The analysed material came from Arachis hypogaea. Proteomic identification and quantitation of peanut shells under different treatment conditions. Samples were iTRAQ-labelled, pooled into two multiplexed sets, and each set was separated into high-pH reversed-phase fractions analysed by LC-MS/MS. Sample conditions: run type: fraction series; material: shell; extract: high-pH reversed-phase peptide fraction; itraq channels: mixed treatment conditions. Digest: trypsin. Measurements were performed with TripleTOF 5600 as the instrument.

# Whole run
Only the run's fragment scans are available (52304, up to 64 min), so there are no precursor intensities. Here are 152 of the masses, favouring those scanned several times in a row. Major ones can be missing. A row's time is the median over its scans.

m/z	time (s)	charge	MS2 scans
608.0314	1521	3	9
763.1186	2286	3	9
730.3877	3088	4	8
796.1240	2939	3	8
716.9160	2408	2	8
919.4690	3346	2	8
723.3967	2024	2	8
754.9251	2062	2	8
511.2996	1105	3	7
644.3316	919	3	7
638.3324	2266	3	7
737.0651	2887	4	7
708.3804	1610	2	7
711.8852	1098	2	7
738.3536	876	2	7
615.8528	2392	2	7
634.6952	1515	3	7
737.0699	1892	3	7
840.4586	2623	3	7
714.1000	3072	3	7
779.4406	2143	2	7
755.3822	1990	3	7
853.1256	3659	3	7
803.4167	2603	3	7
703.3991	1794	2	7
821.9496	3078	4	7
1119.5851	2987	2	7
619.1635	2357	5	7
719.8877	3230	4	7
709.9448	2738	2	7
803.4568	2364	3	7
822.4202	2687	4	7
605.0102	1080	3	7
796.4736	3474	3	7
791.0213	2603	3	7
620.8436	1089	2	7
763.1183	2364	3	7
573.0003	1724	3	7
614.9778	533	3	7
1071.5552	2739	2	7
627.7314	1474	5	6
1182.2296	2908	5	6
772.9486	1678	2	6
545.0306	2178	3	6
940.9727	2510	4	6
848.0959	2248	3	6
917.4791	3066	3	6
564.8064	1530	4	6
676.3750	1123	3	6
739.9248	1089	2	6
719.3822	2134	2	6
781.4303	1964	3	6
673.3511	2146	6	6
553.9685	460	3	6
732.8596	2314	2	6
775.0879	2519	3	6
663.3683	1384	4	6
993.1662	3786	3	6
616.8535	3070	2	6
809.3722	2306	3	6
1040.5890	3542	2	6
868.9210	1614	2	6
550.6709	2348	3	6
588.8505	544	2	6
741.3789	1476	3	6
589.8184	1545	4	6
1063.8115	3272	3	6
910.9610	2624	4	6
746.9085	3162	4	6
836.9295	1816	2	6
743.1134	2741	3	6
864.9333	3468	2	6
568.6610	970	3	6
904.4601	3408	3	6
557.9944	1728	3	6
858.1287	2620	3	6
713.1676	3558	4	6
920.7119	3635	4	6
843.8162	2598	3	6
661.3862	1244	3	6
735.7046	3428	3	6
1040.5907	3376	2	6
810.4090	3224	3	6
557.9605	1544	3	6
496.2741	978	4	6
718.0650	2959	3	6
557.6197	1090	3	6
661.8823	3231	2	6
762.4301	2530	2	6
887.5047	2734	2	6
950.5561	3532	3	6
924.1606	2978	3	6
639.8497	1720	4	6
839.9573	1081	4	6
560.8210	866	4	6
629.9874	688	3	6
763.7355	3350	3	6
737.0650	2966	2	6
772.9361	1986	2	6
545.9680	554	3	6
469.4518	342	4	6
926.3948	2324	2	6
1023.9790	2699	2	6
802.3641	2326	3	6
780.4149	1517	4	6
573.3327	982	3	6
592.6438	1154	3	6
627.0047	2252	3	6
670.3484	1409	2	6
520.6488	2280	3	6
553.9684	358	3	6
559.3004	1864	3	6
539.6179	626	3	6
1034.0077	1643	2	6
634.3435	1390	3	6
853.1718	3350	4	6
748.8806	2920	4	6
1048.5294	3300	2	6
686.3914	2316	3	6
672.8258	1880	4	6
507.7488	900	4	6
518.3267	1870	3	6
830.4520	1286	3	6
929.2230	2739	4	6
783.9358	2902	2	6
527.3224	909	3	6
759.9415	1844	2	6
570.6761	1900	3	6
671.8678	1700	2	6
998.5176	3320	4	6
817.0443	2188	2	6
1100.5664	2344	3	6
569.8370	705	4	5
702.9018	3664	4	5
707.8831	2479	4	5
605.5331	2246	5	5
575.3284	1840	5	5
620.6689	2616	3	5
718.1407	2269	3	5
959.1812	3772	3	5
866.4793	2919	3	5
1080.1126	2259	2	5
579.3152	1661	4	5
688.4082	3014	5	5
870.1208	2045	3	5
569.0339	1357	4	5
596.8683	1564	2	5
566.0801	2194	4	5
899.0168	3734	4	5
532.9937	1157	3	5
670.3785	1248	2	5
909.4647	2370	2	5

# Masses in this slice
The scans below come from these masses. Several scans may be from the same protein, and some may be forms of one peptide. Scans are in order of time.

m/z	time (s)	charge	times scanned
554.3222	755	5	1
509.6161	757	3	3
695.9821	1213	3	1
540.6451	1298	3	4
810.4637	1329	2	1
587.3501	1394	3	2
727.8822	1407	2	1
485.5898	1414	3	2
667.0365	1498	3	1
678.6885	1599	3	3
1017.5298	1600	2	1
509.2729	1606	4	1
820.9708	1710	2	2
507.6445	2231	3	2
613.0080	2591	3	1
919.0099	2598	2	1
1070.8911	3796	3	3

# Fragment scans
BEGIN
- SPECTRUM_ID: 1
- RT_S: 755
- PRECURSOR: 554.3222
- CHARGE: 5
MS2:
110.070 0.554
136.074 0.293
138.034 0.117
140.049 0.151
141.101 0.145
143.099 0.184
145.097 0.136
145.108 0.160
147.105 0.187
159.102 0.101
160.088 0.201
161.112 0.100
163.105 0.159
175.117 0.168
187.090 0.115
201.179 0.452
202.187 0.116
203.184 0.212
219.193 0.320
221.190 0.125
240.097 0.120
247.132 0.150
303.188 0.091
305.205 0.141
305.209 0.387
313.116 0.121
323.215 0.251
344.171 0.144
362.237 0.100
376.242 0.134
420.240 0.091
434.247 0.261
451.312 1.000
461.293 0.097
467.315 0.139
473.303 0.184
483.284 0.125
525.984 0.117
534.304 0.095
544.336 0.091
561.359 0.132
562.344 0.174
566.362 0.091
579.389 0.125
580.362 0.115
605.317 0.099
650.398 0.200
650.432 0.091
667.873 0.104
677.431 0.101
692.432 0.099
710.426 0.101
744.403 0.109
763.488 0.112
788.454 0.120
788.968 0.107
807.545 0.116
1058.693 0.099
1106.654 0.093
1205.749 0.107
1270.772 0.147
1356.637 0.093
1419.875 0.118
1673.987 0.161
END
Ions assigned:
- y1 +K(+304.21), 451.31
- y3 +AQ, 650.40
- y4 +I, 763.49
- y6^2 +GT, 461.29
- b3^2 +(+304.21)-K(+304.21)AH, 473.30
- b4 +L, 1058.69
- b6^2 +M(+15.99)E, 667.87
- b7^3 +I, 483.28
- b8^2 +Q, 788.45
- b8^3, 525.98
- y2-18, 561.36
- y2-17, 562.34
- H immonium, 110.07
- whole tag, 305.21
Call: (+304.21)-K(+304.21)AHLM(+15.99)EIQVN(+0.98)GGTIAQK(+304.21) (75%); else (+304.21)-K(+304.21)AHLM(+15.99)EIQVNGGTIAQK(+304.21) isolated at M+1 (5%); else (+304.21)-K(+304.21)AHIM(+15.99)EIQVNGGTIAQK(+304.21) isolated at M+1 (5%)

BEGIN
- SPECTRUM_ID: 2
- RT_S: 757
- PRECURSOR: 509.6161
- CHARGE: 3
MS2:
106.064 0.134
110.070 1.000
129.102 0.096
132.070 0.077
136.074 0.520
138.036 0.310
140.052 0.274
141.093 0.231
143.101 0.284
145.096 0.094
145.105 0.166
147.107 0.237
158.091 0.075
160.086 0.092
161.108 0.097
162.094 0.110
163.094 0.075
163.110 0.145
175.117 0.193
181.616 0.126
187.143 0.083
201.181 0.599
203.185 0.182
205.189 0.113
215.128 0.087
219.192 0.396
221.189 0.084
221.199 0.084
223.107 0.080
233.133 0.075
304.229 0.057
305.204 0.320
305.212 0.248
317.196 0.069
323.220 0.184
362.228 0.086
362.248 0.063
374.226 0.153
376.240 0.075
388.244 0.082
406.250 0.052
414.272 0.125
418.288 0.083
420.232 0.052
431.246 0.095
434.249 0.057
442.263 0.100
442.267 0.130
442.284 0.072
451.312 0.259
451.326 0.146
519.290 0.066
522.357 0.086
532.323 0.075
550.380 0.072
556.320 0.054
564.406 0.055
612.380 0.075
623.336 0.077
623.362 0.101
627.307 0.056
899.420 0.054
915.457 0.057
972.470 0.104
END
Ions assigned:
- y1 +R, 175.12
- y5, 623.36
- y7 +YE, 915.46
- y8 +G, 972.47
- b1 +(+304.21)-H, 442.27
- b3 +LG, 612.38
- y1-17, 158.09
- y3-17, 420.23
- a1, 414.27
- H immonium, 110.07
- Y immonium, 136.07
- whole tag, 305.21
Call: (+304.21)-HLGYEVSYVR (35%)

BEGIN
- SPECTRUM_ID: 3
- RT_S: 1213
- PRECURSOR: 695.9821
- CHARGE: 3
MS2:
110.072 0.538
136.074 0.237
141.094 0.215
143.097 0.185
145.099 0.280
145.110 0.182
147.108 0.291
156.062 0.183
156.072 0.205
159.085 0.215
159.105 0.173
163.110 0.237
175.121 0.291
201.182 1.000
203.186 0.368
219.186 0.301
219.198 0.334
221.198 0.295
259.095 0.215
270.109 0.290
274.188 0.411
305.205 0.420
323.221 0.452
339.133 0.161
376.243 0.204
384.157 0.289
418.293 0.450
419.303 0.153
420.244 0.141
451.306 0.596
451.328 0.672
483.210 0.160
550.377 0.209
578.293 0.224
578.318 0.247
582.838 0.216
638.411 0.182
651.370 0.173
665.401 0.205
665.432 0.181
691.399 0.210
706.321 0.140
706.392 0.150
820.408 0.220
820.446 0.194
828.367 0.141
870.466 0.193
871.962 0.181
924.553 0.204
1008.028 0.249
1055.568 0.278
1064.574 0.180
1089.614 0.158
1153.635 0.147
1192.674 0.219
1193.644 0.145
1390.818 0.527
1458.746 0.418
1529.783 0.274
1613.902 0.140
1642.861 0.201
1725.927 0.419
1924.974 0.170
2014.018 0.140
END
Ions assigned:
- y1 +R, 175.12
- y2 +V, 274.19
- y6, 706.32
- b3 +(+304.21)-TGD, 578.32
- b4 +L, 691.40
- b5 +E, 820.45
Call: (+304.21)-TGDLEMDENADAMDVR (90%)

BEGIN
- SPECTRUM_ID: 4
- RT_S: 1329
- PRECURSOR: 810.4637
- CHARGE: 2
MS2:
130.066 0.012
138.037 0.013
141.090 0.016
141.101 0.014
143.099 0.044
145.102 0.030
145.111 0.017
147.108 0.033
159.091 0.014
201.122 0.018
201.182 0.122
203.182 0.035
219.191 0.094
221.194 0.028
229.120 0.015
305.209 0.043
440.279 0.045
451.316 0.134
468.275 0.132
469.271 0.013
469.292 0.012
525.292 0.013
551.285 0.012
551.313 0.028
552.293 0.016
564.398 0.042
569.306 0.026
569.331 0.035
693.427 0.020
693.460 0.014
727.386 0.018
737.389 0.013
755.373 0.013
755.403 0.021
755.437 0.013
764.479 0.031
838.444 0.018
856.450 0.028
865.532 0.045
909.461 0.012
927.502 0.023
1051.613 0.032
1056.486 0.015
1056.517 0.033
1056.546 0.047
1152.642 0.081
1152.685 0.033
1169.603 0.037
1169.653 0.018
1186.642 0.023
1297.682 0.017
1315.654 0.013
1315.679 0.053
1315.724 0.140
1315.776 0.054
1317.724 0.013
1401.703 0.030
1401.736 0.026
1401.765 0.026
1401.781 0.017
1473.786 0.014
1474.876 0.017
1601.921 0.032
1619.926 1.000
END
Ions assigned:
- y1 +K(+304.21), 451.32
- y2 +I, 564.40
- y4 +AE, 764.48
- y5 +T, 865.53
- y6 +W, 1051.61
- y7 +T, 1152.64
- b1 +(+304.21)-Y, 468.28
- b2 +T, 569.33
- b3 +W, 755.40
- b4 +T, 856.45
- b5 +A, 927.50
- b6 +E, 1056.52
- b7 +I, 1169.60
- b2-18, 551.31
- b3-18, 737.39
- b4-18, 838.44
- b5-18, 909.46
- a1, 440.28
- precursor, 1619.93
- W immonium, 159.09
- whole tag, 305.21
Call: (+304.21)-YTWTAEIK(+304.21) (99%)

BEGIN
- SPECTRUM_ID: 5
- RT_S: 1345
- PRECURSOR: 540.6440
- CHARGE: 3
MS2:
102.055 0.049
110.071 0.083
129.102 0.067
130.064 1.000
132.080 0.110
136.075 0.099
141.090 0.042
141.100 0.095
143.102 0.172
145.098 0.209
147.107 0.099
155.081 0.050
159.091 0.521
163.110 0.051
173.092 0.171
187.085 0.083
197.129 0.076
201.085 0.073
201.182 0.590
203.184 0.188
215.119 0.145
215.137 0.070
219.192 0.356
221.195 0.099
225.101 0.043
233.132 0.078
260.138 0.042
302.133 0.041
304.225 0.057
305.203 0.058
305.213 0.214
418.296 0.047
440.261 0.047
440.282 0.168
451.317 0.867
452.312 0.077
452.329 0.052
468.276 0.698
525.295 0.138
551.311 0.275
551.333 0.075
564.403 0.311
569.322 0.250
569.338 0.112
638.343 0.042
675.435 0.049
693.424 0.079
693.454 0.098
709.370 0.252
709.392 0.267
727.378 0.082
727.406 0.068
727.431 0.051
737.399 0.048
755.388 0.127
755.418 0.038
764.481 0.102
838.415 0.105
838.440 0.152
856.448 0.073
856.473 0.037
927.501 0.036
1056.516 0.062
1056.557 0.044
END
The same neutral mass as scan 4, in a different charge state and at about the same time. Recurring here: scan 4's b1, b2, b4, b5, b6, y1, y2 and y4.
Ions assigned:
- y1 +K(+304.21), 451.32
- y2 +I, 564.40
- y3 +E, 693.45
- y4 +A, 764.48
- b1 +(+304.21)-Y, 468.28
- b2 +T, 569.32
- b4 +WT, 856.45
- b5 +A, 927.50
- b6 +E, 1056.52
- y3-18, 675.44
- b2-18, 551.31
- b3-18, 737.40
- b4-18, 838.44
- a1, 440.28
- a3, 727.41
- internal TAE, 302.13
- E immonium, 102.06
- Y immonium, 136.08
- W immonium, 159.09
- whole tag, 305.21
Call: (+304.21)-YTWTAEIK(+304.21) (99%)

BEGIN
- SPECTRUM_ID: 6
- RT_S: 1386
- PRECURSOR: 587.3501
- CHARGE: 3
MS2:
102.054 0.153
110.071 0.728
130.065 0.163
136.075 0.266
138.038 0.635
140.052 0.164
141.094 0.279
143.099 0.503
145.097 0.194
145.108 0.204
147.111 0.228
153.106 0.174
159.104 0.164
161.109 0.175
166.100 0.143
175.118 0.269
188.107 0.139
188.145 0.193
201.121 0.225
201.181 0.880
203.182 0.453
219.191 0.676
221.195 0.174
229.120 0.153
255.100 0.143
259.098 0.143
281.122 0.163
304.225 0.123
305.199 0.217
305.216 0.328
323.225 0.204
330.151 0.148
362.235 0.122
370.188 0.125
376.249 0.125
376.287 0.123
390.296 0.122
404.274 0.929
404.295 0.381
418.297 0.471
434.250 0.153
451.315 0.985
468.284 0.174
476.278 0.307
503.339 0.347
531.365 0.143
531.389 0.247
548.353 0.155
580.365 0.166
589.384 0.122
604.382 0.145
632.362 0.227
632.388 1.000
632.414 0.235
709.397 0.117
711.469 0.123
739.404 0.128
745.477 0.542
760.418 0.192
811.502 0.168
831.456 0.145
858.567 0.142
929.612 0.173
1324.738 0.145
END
Ions assigned:
- y1 +K(+304.21), 451.32
- y4 +NEH, 831.46
- b1 +(+304.21)-V, 404.27
- b2 +V, 503.34
- b3 +E, 632.39
- b4 +I, 745.48
- b5 +L, 858.57
- b6 +A, 929.61
- a1, 376.29
- a3, 604.38
- E immonium, 102.05
- H immonium, 110.07
Call: (+304.21)-VVEILANEHK(+304.21) (99%)

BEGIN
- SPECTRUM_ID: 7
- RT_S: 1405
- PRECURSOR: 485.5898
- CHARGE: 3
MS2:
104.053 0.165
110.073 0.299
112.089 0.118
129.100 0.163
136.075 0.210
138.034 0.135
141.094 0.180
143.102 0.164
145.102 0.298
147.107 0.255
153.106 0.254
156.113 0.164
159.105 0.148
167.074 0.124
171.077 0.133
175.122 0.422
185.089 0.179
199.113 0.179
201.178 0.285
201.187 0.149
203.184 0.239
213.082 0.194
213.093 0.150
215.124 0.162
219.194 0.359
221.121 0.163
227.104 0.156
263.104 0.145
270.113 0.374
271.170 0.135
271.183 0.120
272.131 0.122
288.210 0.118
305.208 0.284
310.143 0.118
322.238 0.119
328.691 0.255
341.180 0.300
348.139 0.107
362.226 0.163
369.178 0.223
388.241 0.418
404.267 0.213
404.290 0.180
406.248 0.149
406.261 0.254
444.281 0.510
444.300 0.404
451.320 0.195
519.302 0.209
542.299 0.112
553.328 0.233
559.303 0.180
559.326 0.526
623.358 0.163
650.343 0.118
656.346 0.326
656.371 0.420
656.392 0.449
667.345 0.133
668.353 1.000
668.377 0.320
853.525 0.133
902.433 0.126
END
Ions assigned:
- y4, 444.30
- y5 +D, 559.33
- y6 +P, 656.37
- y6^2, 328.69
- y8 +DM, 902.43
- b1 +(+304.21)-T, 406.26
- b2 +F, 553.33
- b3 +D, 668.35
- y5-17, 542.30
- b3-18, 650.34
- internal PDGV, 369.18
- M immonium, 104.05
Call: (+304.21)-TFDMPDGVIR (99%)

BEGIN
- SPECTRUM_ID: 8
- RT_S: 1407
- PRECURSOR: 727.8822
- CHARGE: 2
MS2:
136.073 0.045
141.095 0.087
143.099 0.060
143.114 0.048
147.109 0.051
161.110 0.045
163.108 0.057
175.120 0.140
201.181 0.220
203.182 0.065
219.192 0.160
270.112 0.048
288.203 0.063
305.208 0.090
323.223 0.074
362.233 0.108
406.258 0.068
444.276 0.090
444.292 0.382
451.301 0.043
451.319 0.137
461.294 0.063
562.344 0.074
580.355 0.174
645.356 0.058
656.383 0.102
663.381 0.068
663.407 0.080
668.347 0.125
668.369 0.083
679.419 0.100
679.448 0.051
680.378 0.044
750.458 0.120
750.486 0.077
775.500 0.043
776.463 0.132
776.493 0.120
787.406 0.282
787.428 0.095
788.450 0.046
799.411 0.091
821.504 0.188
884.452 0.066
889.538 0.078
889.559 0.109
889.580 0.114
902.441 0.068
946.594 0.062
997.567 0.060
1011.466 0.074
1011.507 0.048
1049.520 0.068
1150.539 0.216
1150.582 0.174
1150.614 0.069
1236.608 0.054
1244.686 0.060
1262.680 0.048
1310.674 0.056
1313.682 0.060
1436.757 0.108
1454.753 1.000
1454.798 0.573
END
The same neutral mass as scan 7, at another charge and at about the same time. Recurring here: that scan's b1, b3, y4, y6 and y8.
Ions assigned:
- y1 +R, 175.12
- y2 +I, 288.20
- y4 +GV, 444.29
- y6 +PD, 656.38
- y7 +M, 787.41
- y8 +D, 902.44
- y9 +F, 1049.52
- b1 +(+304.21)-T, 406.26
- b3 +FD, 668.35
- b4 +M, 799.41
- b6 +PD, 1011.47
- precursor, 1454.75
Call: (+304.21)-TFDMPDGVIR (99%)

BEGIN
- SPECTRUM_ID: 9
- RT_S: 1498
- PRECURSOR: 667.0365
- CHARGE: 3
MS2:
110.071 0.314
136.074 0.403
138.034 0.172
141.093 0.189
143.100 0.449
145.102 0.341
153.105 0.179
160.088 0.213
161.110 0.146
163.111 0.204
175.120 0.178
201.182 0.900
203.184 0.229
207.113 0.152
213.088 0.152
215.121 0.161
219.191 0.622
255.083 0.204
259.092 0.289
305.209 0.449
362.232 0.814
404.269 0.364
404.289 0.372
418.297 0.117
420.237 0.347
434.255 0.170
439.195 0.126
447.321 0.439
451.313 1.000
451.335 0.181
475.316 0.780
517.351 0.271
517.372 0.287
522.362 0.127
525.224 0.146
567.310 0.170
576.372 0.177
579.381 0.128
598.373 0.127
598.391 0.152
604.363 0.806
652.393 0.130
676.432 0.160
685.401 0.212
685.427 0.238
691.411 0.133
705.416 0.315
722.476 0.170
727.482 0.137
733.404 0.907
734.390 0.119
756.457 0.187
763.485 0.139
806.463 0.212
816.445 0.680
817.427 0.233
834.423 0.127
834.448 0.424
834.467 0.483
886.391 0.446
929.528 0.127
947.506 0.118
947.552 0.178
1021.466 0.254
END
Ions assigned:
- y1 +K(+304.21), 451.31
- b1 +(+304.21)-D, 420.24
- b2 +F, 567.31
- a3, 652.39
Call: (+304.21)-DFIENQGPMLVK(+304.21) (45%)

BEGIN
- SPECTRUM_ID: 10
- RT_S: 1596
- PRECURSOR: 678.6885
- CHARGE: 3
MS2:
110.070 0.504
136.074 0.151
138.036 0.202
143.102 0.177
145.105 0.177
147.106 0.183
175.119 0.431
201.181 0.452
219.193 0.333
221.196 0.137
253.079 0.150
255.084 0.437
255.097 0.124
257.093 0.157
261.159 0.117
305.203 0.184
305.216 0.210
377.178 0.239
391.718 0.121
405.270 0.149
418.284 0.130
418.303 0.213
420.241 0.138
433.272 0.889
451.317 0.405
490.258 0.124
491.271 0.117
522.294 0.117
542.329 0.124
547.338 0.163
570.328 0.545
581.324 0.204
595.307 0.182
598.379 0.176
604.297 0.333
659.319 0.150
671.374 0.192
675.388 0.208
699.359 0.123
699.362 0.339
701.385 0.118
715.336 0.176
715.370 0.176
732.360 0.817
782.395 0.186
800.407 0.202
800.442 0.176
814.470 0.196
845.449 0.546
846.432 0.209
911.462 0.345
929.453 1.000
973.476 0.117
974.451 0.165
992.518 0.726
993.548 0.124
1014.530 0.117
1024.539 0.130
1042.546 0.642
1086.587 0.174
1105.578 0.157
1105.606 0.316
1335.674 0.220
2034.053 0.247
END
Ions assigned:
- y1 +R, 175.12
- y3 +SD, 377.18
- y4 +L, 490.26
- y5 +N, 604.30
- y6 +Q, 732.36
- y7 +L, 845.45
- y8 +F, 992.52
- y9 +L, 1105.61
- y11 +TE, 1335.67
- b1 +(+304.21)-Q, 433.27
- b2 +H, 570.33
- b3 +E, 699.36
- b4 +T, 800.41
- b5 +E, 929.45
- b6 +L, 1042.55
- b7^2 +F, 595.31
- y6-17, 715.34
- b4-18, 782.40
- b5-18, 911.46
- b6-18, 1024.54
- a1, 405.27
- a2, 542.33
- a3, 671.37
- precursor, 2034.05
- internal LF, 261.16
- H immonium, 110.07
Call: (+304.21)-QHETELFLQNLSDR (99%)

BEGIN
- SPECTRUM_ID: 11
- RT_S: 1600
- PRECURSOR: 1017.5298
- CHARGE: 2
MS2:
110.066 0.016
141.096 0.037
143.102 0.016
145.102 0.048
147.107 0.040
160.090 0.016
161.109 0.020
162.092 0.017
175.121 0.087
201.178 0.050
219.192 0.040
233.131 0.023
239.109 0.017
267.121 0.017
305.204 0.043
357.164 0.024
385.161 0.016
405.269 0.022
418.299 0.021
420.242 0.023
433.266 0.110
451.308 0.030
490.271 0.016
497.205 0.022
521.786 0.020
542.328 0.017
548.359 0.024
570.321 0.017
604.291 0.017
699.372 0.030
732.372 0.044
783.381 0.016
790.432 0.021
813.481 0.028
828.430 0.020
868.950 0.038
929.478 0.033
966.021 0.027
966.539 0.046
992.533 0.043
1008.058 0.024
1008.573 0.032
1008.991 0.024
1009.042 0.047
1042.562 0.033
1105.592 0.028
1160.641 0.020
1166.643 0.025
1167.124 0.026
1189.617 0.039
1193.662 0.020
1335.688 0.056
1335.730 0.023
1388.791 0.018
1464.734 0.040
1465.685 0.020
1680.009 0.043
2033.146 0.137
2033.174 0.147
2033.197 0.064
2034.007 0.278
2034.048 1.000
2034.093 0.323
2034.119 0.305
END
The same neutral mass as scan 10, in a different charge state and at about the same time. The peaks in common include that scan's b2, b3, b6, y1, y6, y8, y9 and y11.
Ions assigned:
- y1 +R, 175.12
- y4 +LSD, 490.27
- y6 +QN, 732.37
- y8 +FL, 992.53
- y9 +L, 1105.59
- y11 +TE, 1335.69
- y12 +E, 1464.73
- b1 +(+304.21)-Q, 433.27
- b2 +H, 570.32
- b3 +E, 699.37
- b5 +TE, 929.48
- b6 +L, 1042.56
- b7 +F, 1189.62
- y7-17, 828.43
- b4-17, 783.38
- a1, 405.27
- a2, 542.33
- precursor, 2034.05
Call: (+304.21)-QHETELFLQNLSDR (99%)

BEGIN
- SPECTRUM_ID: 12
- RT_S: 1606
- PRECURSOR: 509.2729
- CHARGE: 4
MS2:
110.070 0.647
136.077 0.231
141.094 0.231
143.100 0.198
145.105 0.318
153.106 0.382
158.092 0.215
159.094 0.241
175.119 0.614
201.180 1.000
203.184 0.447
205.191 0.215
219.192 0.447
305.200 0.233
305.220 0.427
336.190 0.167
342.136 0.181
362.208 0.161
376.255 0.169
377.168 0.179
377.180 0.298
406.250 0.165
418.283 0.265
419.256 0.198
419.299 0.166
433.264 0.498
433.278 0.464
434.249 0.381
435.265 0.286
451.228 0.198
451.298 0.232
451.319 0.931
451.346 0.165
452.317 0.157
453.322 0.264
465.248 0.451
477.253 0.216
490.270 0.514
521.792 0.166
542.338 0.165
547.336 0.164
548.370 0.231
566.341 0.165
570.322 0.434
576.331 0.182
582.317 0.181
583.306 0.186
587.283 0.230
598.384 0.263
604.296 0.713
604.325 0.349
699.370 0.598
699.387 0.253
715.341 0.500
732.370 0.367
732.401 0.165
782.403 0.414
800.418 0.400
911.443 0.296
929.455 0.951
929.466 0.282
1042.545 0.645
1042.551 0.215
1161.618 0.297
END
The same neutral mass as scan 11, in a different charge state and at about the same time. Recurring here: scan 11's b2, b3, b5, b6, y1, y4 and y6.
Ions assigned:
- y1 +R, 175.12
- y3 +SD, 377.18
- y4 +L, 490.27
- y5 +N, 604.30
- y6 +Q, 732.37
- b1 +(+304.21)-Q, 433.28
- b2 +H, 570.32
- b3 +E, 699.37
- b4 +T, 800.42
- b5 +E, 929.47
- b6 +L, 1042.55
- y1-17, 158.09
- y5-17, 587.28
- y6-17, 715.34
- b4-18, 782.40
- b5-18, 911.44
- a2, 542.34
- H immonium, 110.07
Call: (+304.21)-QHETELFLQNLSDR (90%)

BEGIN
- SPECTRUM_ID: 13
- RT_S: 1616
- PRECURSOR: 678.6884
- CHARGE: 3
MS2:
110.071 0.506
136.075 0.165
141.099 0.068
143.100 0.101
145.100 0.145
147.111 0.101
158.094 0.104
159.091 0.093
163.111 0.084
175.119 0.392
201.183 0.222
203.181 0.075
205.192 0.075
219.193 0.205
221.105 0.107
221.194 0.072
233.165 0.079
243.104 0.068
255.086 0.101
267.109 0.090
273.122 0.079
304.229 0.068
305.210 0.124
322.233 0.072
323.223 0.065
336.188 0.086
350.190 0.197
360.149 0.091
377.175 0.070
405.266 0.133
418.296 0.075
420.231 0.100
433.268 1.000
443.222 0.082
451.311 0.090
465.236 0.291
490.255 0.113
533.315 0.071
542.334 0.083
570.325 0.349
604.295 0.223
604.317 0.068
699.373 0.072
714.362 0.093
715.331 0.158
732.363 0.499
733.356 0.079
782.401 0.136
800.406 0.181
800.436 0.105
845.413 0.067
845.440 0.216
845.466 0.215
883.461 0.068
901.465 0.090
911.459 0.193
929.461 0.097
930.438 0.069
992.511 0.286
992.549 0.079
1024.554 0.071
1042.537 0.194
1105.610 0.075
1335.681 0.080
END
Same precursor as scan 10 and at about the same time. Recurring here: that scan's y3, y4, y5, y6, y7, y8, y9 and y11.
Ions assigned:
- y1 +R, 175.12
- y3 +SD, 377.18
- y4 +L, 490.26
- y5 +N, 604.30
- y6 +Q, 732.36
- y7 +L, 845.44
- y8 +F, 992.51
- y9 +L, 1105.61
- y11 +TE, 1335.68
- b1 +(+304.21)-Q, 433.27
- b2 +H, 570.33
- b3 +E, 699.37
- b3^2, 350.19
- b4 +T, 800.41
- b5 +E, 929.46
- b5^2, 465.24
- b6 +L, 1042.54
- y1-17, 158.09
- y2-17, 273.12
- y3-17, 360.15
- y6-18, 714.36
- y6-17, 715.33
- b4-18, 782.40
- b5-18, 911.46
- b6-18, 1024.55
- a1, 405.27
- a2, 542.33
- a5, 901.47
- internal HE, 267.11
- internal QNLS, 443.22
- H immonium, 110.07
- whole tag, 305.21
Call: (+304.21)-QHETELFLQNLSDR (99%)

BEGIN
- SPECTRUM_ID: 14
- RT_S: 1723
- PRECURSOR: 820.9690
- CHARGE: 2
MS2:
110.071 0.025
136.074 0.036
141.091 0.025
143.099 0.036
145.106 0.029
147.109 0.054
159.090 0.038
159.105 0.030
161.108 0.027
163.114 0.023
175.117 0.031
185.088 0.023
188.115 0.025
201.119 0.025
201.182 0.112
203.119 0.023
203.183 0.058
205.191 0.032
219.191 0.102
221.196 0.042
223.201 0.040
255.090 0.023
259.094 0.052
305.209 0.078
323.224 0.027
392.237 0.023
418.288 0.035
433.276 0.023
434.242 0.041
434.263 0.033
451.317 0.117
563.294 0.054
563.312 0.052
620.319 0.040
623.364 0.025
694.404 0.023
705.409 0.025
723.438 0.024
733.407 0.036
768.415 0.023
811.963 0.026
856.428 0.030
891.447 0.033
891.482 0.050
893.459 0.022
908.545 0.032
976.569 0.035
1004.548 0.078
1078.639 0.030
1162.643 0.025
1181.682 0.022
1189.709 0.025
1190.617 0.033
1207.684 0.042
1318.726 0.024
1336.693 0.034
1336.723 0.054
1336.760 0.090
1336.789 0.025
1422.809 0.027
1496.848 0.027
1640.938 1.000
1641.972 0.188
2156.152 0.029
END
Ions assigned:
- y1 +K(+304.21), 451.32
- y5, 908.55
- y7 +GL, 1078.64
- y8 +E, 1207.68
- b1 +(+304.21)-E, 434.26
- b2 +E, 563.29
- b3 +G, 620.32
- b4 +L, 733.41
- b6 +SA, 891.48
- b7 +L, 1004.55
- b8 +W, 1190.62
- y8-18, 1189.71
- a4, 705.41
- precursor-18^2, 811.96
- precursor, 1640.94
- W immonium, 159.09
- whole tag, 305.21
Call: (+304.21)-EEGLSALWK(+304.21) (50%); else (+304.21)-EEGISALWK(+304.21) (50%)
The I/L forms fit the peaks equally well.

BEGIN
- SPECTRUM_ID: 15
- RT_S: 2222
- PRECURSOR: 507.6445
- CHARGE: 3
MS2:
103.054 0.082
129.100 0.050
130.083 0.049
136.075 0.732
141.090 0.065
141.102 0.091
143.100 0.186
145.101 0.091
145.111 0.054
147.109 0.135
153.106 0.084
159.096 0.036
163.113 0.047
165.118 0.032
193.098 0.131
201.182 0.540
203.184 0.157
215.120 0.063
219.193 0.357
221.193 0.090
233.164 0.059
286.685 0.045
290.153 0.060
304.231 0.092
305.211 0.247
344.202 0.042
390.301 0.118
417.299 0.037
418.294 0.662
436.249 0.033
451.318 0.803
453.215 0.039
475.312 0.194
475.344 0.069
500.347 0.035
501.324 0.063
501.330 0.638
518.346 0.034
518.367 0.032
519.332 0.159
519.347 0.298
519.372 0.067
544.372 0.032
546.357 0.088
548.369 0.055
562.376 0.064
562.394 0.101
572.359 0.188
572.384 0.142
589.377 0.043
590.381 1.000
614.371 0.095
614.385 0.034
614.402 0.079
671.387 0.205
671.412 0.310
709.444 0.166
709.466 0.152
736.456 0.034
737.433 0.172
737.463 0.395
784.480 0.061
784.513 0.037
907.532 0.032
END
Ions assigned:
- y1 +K(+304.21), 451.32
- y2 +Y, 614.39
- y3 +G, 671.41
- y4 +L, 784.48
- b1 +(+304.21)-L, 418.29
- b2 +T, 519.35
- b3 +A, 590.38
- b4 +F, 737.46
- b2-18, 501.33
- a1, 390.30
- a3, 562.39
- Y immonium, 136.08
- whole tag, 305.21
Call: (+304.21)-LTAFLGYK(+304.21) (99%)

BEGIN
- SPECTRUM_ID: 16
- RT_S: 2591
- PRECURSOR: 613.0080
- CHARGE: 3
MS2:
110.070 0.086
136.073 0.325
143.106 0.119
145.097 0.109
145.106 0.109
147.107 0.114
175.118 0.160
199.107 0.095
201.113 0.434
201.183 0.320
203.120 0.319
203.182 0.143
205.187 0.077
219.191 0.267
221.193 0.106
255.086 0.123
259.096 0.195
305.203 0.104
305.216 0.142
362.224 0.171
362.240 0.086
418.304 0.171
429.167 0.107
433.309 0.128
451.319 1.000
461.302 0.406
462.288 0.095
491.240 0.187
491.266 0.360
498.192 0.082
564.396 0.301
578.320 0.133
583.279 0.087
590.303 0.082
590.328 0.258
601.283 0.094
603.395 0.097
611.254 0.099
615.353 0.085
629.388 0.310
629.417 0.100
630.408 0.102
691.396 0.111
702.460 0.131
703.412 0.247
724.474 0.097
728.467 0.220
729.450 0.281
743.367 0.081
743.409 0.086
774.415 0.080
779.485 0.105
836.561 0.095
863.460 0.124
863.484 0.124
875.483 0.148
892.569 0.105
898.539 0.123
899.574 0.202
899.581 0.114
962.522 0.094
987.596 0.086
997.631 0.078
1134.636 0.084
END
Ions assigned:
- y1 +R, 175.12
- y5, 491.27
- y6 +V, 590.33
- y7 +L, 703.41
- y9 +TA, 875.48
- b2 +(+304.21)-WS, 578.32
- b3 +L, 691.40
- b5 +N(+0.98)G, 863.46
- b6 +V, 962.52
Call: (+304.21)-WSLN(+0.98)GVTALVTGGTR (95%)

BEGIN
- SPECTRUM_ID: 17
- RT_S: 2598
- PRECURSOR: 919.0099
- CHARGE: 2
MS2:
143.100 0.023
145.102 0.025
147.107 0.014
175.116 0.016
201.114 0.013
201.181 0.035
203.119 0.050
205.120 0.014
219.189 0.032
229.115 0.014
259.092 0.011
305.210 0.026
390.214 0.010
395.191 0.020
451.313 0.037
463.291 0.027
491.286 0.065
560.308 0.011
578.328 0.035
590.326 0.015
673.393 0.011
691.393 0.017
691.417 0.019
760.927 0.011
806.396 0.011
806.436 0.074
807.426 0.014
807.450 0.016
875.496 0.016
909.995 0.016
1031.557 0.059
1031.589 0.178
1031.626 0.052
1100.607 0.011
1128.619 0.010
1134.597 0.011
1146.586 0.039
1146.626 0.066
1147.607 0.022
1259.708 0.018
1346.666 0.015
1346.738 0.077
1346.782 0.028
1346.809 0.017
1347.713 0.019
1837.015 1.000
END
The same neutral mass as scan 16, at another charge and at about the same time. Shared peaks include scan 16's b2, y1, y6 and y9.
Ions assigned:
- y1 +R, 175.12
- y4 +GGT, 390.21
- y6 +VT, 590.33
- y9 +TAL, 875.50
- y11 +GV, 1031.59
- y12 +N(+0.98), 1146.63
- y13 +L, 1259.71
- y14 +S, 1346.74
- b1 +(+304.21)-W, 491.29
- b2 +S, 578.33
- b3 +L, 691.42
- b4 +N(+0.98), 806.44
- b8, 1134.60
- b10 +LV, 1346.78
- y12-18, 1128.62
- b2-18, 560.31
- b3-18, 673.39
- a1, 463.29
- precursor-18^2, 910.00
- precursor, 1837.02
Call: (+304.21)-WSLN(+0.98)GVTALVTGGTR (99%)

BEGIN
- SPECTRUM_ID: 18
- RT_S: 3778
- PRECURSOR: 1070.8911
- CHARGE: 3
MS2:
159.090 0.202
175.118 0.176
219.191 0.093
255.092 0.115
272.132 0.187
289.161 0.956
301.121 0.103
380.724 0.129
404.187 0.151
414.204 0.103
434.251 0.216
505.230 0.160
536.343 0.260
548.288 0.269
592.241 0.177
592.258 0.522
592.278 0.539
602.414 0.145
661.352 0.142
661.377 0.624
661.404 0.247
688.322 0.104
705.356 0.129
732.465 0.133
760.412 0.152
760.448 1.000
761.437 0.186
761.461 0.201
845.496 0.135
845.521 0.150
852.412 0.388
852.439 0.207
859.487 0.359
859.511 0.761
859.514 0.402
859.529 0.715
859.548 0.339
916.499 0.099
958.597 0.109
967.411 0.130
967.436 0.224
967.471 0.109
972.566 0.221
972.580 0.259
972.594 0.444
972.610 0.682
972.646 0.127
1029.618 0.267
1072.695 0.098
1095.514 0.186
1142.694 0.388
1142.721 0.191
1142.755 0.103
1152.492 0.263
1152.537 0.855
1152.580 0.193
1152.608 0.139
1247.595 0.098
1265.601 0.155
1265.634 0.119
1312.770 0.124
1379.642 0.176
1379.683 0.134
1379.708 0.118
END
Ions assigned:
- y1 +R, 175.12
- y2 +N, 289.16
- y3 +D, 404.19
- y4 +T, 505.23
- y5 +S, 592.28
- y6 +I, 705.36
- y7 +F, 852.41
- y8 +D, 967.44
- y9 +Q, 1095.51
- y10 +G, 1152.54
- y11 +L, 1265.60
- y12 +N, 1379.64
- b1 +(+304.21)-E, 434.25
- b2 +N, 548.29
- b3 +L, 661.38
- b4 +V, 760.45
- b5 +V, 859.51
- b6 +L, 972.61
- b8 +VA, 1142.72
- y2-17, 272.13
- y6-17, 688.32
- y11-18, 1247.60
- b10-18, 1312.77
- W immonium, 159.09
Call: (+304.21)-ENLVVLVASTSEVWNLGQDFISTDNR (99%)

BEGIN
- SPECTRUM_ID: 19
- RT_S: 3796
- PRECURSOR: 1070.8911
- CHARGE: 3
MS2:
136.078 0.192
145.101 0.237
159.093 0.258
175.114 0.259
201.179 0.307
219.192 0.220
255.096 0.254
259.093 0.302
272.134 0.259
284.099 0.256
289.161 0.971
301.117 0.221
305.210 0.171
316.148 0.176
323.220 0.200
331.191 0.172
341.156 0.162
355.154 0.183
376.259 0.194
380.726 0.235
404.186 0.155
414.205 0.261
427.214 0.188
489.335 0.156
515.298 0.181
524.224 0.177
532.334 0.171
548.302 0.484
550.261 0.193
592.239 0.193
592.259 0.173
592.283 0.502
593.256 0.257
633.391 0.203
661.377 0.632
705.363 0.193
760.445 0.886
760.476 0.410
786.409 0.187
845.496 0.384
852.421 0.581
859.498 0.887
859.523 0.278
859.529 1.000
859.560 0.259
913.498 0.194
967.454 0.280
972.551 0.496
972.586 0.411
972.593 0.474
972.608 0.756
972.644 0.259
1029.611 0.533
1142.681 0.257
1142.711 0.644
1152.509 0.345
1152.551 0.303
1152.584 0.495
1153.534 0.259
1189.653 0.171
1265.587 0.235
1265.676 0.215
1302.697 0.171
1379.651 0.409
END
The same precursor as scan 18 and at about the same time. The peaks in common include scan 18's b8, y2, y3, y6, y7, y8, y11 and y12.
Ions assigned:
- y2 +NR, 289.16
- y3 +D, 404.19
- y5 +ST, 592.26
- y6 +I, 705.36
- y7 +F, 852.42
- y8 +D, 967.45
- y10 +GQ, 1152.51
- y11 +L, 1265.59
- y12 +N, 1379.65
- b2 +(+304.21)-EN, 548.30
- b3 +L, 661.38
- b4 +V, 760.45
- b5 +V, 859.52
- b6 +L, 972.61
- b8 +VA, 1142.71
- y2-17, 272.13
- a3, 633.39
- internal SEV, 316.15
- W immonium, 159.09
- whole tag, 305.21
Call: (+304.21)-ENLVVLVASTSEVWNLGQDFISTDNR (99%)

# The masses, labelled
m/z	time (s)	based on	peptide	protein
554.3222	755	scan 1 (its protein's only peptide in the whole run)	(+304.21)-K(+304.21)AHLM(+15.99)EIQVN(+0.98)GGTIAQK(+304.21) (I or L uncertain)	60S ribosomal protein L3 (A0A444ZTC6) (rests on one peptide)
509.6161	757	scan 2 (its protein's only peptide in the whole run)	(+304.21)-HLGYEVSYVR (only a guess)	cysteine--tRNA ligase (A0A444XXR1), if the peptide is right (rests on one peptide)
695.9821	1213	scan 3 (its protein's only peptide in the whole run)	(+304.21)-TGDLEMDENADAMDVR	C3H1-type domain-containing protein (A0A445E4I2) (rests on one peptide)
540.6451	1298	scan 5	(+304.21)-YTWTAEIK(+304.21)	BAG domain-containing protein (A0A445A6Q1)
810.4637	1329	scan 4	(+304.21)-YTWTAEIK(+304.21)	BAG domain-containing protein (A0A445A6Q1)
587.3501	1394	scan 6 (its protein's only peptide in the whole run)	(+304.21)-VVEILANEHK(+304.21)	glycerol-3-phosphate dehydrogenase (A0A444XT88) (rests on one peptide)
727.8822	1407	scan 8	(+304.21)-TFDMPDGVIR	BAG domain-containing protein (A0A445A6Q1)
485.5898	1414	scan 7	(+304.21)-TFDMPDGVIR	BAG domain-containing protein (A0A445A6Q1)
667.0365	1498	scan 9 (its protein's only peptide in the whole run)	(+304.21)-DFIENQGPMLVK(+304.21) (only a guess)	Isochorismatase-like domain-containing protein (A0A444XCK0), if the peptide is right (rests on one peptide)
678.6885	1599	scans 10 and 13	(+304.21)-QHETELFLQNLSDR	BAG domain-containing protein (A0A445A6Q1)
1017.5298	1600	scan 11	(+304.21)-QHETELFLQNLSDR	BAG domain-containing protein (A0A445A6Q1)
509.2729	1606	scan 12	(+304.21)-QHETELFLQNLSDR	BAG domain-containing protein (A0A445A6Q1)
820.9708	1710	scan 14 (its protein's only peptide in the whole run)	(+304.21)-EEGLSALWK(+304.21) (I or L uncertain)	Mitochondrial uncoupling protein (A0A444ZNW3) (rests on one peptide)
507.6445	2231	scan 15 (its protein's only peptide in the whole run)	(+304.21)-LTAFLGYK(+304.21)	60S ribosomal protein L3 (A0A444ZTC6) (rests on one peptide)
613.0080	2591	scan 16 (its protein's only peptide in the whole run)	(+304.21)-WSLN(+0.98)GVTALVTGGTR	Tropinone reductase (A0A445DQP2) (rests on one peptide)
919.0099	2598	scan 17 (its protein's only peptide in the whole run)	(+304.21)-WSLN(+0.98)GVTALVTGGTR	Tropinone reductase (A0A445DQP2) (rests on one peptide)
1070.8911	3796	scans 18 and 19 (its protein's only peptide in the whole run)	(+304.21)-ENLVVLVASTSEVWNLGQDFISTDNR	Uncharacterized protein (A0A445EWU9) (rests on one peptide)

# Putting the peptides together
- Scans 1 and 15: 2 peptides of 60S ribosomal protein L3 (Ahy_A03g010502, A0A444ZTC6). These scans cover residues 43-50 and 178-194 of its 389 residues.
- Scans 4, 5, 7, 8, 10, 11, 12 and 13: 3 peptides of BAG domain-containing protein (Ahy_B03g067376, A0A445A6Q1). These scans cover residues 94-107, 135-142 and 403-412 of its 440 residues.